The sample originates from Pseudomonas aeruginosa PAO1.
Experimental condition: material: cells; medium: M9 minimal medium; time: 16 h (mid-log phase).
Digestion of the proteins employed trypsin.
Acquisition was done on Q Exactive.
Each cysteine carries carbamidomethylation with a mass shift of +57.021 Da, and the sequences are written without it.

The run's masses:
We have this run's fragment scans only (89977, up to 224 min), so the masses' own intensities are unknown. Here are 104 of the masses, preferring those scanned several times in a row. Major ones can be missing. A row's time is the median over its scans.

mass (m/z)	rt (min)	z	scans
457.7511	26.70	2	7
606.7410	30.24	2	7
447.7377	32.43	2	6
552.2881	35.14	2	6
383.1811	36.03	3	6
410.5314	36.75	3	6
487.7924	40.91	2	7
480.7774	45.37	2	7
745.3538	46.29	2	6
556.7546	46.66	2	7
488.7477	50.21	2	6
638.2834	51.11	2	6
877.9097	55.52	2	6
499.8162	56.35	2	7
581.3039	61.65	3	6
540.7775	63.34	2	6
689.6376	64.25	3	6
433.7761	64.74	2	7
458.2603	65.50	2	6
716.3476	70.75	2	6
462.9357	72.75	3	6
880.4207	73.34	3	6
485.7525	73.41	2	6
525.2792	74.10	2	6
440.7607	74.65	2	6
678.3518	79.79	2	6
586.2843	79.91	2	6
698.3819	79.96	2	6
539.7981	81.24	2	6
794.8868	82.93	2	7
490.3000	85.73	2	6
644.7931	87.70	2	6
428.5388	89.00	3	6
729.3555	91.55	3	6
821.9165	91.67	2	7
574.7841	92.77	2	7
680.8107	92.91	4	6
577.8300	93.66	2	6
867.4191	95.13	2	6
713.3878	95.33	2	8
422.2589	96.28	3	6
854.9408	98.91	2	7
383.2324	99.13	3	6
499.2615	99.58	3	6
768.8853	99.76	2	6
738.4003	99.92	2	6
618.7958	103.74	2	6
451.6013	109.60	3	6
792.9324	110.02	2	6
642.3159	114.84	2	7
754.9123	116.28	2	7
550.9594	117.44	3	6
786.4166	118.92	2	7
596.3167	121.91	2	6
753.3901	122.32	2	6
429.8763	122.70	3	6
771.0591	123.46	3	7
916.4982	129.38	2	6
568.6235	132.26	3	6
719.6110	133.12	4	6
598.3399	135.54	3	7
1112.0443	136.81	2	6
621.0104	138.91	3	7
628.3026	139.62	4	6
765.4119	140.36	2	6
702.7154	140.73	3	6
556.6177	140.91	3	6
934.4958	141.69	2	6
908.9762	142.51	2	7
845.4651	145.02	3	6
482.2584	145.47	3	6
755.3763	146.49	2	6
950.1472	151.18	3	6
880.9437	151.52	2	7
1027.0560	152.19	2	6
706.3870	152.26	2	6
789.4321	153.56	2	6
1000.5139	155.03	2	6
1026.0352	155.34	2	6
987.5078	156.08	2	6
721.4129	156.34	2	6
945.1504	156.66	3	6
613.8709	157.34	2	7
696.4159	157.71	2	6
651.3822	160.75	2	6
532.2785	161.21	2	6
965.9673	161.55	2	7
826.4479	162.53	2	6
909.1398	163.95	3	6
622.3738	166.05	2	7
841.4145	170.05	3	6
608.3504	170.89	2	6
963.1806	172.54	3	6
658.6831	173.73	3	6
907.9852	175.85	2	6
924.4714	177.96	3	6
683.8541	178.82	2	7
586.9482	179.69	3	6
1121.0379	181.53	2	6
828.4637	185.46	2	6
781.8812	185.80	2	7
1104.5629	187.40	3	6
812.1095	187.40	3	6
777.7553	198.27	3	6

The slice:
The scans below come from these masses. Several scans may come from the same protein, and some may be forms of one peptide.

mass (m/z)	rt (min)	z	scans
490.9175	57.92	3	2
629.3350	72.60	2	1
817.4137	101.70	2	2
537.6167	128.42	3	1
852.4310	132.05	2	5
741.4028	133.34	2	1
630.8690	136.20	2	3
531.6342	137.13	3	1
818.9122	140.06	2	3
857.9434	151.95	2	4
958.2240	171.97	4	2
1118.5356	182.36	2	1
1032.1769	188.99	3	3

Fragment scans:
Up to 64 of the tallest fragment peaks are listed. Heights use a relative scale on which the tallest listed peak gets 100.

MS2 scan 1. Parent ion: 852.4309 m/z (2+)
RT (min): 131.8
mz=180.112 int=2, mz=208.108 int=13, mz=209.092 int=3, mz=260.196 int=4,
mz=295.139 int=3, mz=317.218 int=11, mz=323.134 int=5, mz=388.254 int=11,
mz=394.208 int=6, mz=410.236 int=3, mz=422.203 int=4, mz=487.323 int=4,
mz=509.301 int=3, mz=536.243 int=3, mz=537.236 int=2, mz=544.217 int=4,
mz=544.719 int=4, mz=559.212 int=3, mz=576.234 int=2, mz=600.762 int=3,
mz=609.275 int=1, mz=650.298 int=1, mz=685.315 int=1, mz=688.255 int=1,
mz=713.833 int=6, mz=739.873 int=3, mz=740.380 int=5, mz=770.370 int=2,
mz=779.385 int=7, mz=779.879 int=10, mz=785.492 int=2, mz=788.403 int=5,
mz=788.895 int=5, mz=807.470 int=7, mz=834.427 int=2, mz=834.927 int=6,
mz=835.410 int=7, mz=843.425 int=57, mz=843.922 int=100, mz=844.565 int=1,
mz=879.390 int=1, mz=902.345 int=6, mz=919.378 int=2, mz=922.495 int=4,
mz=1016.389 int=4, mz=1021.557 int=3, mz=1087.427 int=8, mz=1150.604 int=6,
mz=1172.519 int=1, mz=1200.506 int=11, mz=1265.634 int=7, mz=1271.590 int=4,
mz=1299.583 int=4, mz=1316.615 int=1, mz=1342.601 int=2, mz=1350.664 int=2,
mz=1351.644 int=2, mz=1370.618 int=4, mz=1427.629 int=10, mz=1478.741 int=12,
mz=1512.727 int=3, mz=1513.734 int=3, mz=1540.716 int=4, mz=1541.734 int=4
Ions assigned: none made
Sequence: unidentified

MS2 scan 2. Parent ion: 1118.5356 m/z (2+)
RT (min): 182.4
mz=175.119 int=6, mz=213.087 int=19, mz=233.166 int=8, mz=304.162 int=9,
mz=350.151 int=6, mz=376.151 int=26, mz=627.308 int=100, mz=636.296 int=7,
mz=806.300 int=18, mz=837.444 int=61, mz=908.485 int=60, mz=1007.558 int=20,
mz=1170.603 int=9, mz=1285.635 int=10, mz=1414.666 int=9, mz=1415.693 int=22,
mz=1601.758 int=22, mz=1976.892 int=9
Ions assigned: {"175.119": "y1", "304.162": "y2", "627.308": "y5", "837.444": "y7", "908.485": "y8", "1007.558": "y9", "1170.603": "y10", "1285.635": "y11", "1414.666": "y12", "636.296": "b5", "233.166": "a2", "213.087": "int PD", "350.151": "int YW", "376.151": "int PDY", "806.300": "int PDYWED"}
Sequence: LFPDYWEDYVAPIPPEER
Reliability: 99%
Alternative assignments: none found

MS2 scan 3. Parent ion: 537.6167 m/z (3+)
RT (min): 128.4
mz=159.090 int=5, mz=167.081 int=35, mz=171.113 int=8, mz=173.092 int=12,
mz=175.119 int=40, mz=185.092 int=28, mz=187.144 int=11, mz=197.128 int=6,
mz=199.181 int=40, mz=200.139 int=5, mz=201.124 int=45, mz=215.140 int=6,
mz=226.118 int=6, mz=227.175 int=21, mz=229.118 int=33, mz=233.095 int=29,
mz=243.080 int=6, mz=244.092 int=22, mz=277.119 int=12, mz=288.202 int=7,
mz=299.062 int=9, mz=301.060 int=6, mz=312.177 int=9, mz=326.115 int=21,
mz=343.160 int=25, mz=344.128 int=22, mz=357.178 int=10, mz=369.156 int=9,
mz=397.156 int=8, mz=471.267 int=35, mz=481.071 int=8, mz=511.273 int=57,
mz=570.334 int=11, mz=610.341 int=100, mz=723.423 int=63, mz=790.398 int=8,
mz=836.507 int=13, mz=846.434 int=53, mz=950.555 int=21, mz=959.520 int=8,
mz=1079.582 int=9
Ions assigned: {"175.119": "y1", "312.177": "y2", "511.273": "y4", "610.341": "y5", "723.423": "y6", "836.507": "y7", "950.555": "y8", "1079.582": "y9", "243.080": "b2-H2O", "344.128": "b3-H2O", "233.095": "a2", "171.113": "int AV", "173.092": "int TA", "199.181": "int LL-CO", "201.124": "int VE-CO", "227.175": "int LL", "229.118": "int VE", "244.092": "int EN", "343.160": "int VEN", "357.178": "int ENL"}
Sequence: EMTAVENLLVAQHR
Reliability: 99%
Alternative assignments: none found

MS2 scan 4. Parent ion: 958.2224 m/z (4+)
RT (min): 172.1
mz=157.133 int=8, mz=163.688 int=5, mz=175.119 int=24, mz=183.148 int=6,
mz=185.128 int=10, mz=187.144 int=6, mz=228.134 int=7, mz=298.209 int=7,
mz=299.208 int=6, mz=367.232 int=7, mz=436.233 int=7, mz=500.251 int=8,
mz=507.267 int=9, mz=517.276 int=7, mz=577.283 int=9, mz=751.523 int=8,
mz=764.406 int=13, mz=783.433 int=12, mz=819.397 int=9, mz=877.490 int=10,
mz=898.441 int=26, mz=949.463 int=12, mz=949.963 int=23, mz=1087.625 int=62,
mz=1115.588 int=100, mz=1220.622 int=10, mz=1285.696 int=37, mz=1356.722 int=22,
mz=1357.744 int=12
Ions assigned: none made
Sequence: unknown

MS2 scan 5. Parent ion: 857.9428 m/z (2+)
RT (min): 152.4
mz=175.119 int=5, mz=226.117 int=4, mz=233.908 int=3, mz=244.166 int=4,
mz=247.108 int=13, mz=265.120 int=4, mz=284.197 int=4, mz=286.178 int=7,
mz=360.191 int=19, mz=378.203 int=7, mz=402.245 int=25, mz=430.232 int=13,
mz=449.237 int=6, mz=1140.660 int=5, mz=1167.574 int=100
Ions assigned: {"175.119": "y1", "402.245": "y4", "1167.574": "y10", "265.120": "b2", "378.203": "b3", "449.237": "b4", "247.108": "b2-H2O", "360.191": "b3-H2O", "226.117": "int PQ", "284.197": "int LAV", "286.178": "int TLA"}
Sequence: YTLAVPQYVYDGGLR
Reliability: 90%
Alternative assignments: none found

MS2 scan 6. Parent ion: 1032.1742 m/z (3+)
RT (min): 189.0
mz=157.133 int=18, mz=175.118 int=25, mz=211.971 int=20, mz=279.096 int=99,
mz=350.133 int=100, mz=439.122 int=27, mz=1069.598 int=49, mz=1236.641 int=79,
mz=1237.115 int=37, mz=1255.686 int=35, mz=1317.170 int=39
Ions assigned: {"175.118": "y1", "1069.598": "y9", "1255.686": "y10", "1236.641": "y21++", "279.096": "b2", "350.133": "b3"}
Sequence: YDAICPLDNAWALHQAWPNSELQIIR
Reliability: 60%
Alternative assignments: something else, probability 40%

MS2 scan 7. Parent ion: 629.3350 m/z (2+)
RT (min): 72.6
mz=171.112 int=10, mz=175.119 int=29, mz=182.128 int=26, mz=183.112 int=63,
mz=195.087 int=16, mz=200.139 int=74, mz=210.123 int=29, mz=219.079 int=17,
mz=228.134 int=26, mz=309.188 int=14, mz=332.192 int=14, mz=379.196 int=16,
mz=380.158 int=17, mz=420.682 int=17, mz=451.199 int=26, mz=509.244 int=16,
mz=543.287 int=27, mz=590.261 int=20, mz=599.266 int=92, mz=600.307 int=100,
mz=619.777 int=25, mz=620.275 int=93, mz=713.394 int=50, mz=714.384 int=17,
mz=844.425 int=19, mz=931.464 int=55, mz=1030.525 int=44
Ions assigned: {"332.192": "y4", "543.287": "y6", "600.307": "y7", "713.394": "y8", "844.425": "y9", "931.464": "y10", "1030.525": "y11", "228.134": "b2", "210.123": "b2-H2O", "309.188": "b3-H2O", "200.139": "a2", "171.112": "int IG", "219.079": "int SM"}
Sequence: QVVSMIGPNGAGK
Reliability: 99%
Alternative assignments: none found

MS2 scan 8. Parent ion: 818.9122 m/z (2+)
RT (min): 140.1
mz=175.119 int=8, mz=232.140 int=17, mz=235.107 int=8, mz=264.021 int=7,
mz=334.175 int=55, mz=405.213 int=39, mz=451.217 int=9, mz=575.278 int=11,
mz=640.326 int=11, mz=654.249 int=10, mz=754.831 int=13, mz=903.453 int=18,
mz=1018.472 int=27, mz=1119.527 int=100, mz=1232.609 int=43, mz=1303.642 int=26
Ions assigned: {"175.119": "y1", "232.140": "y2", "575.278": "y5", "903.453": "y8", "1018.472": "y9", "1119.527": "y10", "1232.609": "y11", "1303.642": "y12", "334.175": "b3", "405.213": "b4", "235.107": "int YA"}
Sequence: GLYAITDSQLLDDGR
Reliability: 99%
Alternative assignments: none found

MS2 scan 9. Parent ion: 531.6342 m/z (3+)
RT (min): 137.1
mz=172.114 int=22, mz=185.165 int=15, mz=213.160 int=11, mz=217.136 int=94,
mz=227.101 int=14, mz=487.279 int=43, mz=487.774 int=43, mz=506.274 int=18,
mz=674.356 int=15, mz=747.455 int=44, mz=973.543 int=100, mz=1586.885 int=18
Ions assigned: {"506.274": "y4", "747.455": "y6", "973.543": "y8", "487.279": "y8++", "217.136": "a2", "185.165": "int LV-CO", "213.160": "int LV", "227.101": "int PE"}
Sequence: MLVLYPEIKPYAR
Reliability: 90%
Alternative assignments: none found

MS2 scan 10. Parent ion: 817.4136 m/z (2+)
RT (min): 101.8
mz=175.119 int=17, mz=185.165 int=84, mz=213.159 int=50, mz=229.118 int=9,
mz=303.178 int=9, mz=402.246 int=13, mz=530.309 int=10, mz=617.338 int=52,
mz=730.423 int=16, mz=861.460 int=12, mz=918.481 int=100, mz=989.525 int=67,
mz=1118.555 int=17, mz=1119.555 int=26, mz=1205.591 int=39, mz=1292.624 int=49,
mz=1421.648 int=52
Ions assigned: {"175.119": "y1", "303.178": "y2", "402.246": "y3", "530.309": "y4", "617.338": "y5", "730.423": "y6", "861.460": "y7", "918.481": "y8", "989.525": "y9", "1118.555": "y10", "1205.591": "y11", "1292.624": "y12", "1421.648": "y13", "213.159": "b2", "185.165": "a2", "229.118": "int VE"}
Sequence: LVESSEAGMLSQVQR
Reliability: 99%
Alternative assignments: none found

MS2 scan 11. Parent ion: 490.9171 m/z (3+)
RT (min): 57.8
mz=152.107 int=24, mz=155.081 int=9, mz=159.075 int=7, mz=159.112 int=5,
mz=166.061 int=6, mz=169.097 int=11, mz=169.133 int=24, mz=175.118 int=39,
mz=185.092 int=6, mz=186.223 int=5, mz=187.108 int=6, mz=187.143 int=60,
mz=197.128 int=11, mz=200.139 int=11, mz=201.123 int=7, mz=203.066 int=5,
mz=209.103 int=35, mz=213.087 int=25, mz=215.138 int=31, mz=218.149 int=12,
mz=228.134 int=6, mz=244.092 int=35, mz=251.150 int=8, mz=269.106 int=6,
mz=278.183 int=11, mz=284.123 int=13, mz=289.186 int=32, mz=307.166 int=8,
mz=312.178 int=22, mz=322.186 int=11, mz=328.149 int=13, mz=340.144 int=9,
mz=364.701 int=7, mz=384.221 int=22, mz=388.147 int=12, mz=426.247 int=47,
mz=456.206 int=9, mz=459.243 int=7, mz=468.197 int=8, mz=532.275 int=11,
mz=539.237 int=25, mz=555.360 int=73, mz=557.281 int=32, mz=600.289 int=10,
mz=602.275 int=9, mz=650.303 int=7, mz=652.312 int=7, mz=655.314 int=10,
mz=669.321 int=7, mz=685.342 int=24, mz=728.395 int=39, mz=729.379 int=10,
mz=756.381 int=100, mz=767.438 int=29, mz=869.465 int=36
Ions assigned: {"218.149": "y2", "289.186": "y3", "426.247": "y4", "557.281": "y5", "685.342": "y6", "756.381": "y7", "869.465": "y8", "600.289": "y11++", "215.138": "b2", "602.275": "b6", "200.139": "y2-H2O", "201.123": "y2-NH3", "197.128": "b2-H2O", "456.206": "b5-H2O", "187.143": "a2", "340.144": "int MHA", "388.147": "int GSDQ", "468.197": "int AQMH"}
Sequence: LTGSDQIAQMHAAK
Reliability: 99%
Alternative assignments: none found

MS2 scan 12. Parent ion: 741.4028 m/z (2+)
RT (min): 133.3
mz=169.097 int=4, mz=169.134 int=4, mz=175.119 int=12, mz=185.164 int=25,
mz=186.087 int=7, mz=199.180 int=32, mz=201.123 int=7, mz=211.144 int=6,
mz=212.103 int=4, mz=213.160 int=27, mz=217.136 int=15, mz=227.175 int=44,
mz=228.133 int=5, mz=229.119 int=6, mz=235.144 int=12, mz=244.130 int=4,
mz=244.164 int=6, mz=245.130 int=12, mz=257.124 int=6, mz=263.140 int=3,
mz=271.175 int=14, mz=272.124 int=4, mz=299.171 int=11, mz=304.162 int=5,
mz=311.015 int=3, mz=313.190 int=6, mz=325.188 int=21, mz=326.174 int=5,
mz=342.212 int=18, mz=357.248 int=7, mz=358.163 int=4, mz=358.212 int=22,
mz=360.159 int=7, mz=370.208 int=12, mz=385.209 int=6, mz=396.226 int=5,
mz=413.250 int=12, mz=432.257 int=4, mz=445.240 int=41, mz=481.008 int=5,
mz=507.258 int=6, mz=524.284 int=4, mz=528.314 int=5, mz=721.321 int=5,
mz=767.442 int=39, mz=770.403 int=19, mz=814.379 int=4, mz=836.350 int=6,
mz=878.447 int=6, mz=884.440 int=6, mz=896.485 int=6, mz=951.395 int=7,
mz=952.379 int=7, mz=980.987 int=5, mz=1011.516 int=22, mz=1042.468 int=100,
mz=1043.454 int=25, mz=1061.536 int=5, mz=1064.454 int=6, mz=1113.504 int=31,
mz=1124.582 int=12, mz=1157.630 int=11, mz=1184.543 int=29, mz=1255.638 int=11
Ions assigned: {"244.164": "y2", "528.314": "y5", "767.442": "y8", "896.485": "y9", "1255.638": "y12", "227.175": "b2", "358.212": "b3", "1011.516": "b10", "199.180": "a2", "325.188": "int LNP", "358.163": "int LDE", "360.159": "int MLD", "524.284": "int PAAGLN"}
Sequence: ILMLDEPAAGLNPK
Reliability: 98%
Alternative assignments: none found
Looks chimeric with: AGGLAAPMYFAEER/2 at m/z 741.86, with y1 175.119, b3 186.087, b4 299.171, y2 304.162, b5 370.208, y8 1042.468, y9 1113.504, y10 1184.543

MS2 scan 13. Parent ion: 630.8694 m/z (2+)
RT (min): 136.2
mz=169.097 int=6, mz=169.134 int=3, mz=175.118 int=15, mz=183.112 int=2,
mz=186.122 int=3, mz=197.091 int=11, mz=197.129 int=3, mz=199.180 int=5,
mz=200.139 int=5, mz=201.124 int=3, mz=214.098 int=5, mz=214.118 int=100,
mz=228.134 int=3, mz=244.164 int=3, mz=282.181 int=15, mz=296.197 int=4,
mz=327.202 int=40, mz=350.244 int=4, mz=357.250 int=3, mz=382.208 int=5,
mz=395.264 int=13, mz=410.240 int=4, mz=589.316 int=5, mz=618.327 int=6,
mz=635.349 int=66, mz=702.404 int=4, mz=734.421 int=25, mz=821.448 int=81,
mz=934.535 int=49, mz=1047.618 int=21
Ions assigned: {"175.118": "y1", "635.349": "y5", "734.421": "y6", "821.448": "y7", "934.535": "y8", "1047.618": "y9", "214.118": "b2", "327.202": "b3", "618.327": "y5-NH3", "197.091": "b2-NH3", "186.122": "a2", "169.134": "int VP-CO", "183.112": "int LS-H2O", "197.129": "int VP", "200.139": "int NL-CO", "201.124": "int LS", "228.134": "int NL", "296.197": "int VPV"}
Sequence: VNLLSVPVTYR
Reliability: 99%
Alternative assignments: none found

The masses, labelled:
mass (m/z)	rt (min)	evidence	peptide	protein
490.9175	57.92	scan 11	LTGSDQIAQMHAAK	Proline iminopeptidase (Q9HUA3)
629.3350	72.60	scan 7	QVVSMIGPNGAGK	braF
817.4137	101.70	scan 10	LVESSEAGMLSQVQR	ABC-type glycine betaine transport system substrate-binding domain-containing protein (Q9HTI6)
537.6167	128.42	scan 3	EMTAVENLLVAQHR	braF
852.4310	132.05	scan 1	not assigned	-
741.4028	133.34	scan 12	ILMLDEPAAGLNPK	braF
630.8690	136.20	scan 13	VNLLSVPVTYR	ABC-type glycine betaine transport system substrate-binding domain-containing protein (Q9HTI6)
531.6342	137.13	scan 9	MLVLYPEIKPYAR	Proline iminopeptidase (Q9HUA3)
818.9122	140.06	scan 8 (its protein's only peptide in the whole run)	GLYAITDSQLLDDGR	MalT-like TPR region domain-containing protein (A0A3M5DJD9) (rests on one peptide)
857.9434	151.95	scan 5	YTLAVPQYVYDGGLR	ABC-type glycine betaine transport system substrate-binding domain-containing protein (Q9HTI6)
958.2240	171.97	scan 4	not assigned	-
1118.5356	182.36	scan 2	LFPDYWEDYVAPIPPEER	Proline iminopeptidase (Q9HUA3)
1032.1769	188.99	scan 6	YDAICPLDNAWALHQAWPNSELQIIR (uncertain)	Proline iminopeptidase (Q9HUA3), if the peptide is right

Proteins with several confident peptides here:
- Scans 2, 9 and 11: 3 peptides of Proline iminopeptidase (PA5080, Q9HUA3). These scans cover residues 1-13, 154-171 and 182-195 of its 323 residues. Scan 6 may belong here too.
- Scans 3, 7 and 12: 3 peptides of High-affinity branched-chain amino acid transport ATP-binding protein BraF (braF, P21629). These scans cover residues 32-44, 94-107 and 174-187 of its 255 residues.
- Scans 5, 10 and 13: 3 peptides of ABC-type glycine betaine transport system substrate-binding domain-containing protein (PA5378, Q9HTI6). These scans cover residues 60-70, 113-127 and 172-186 of its 312 residues.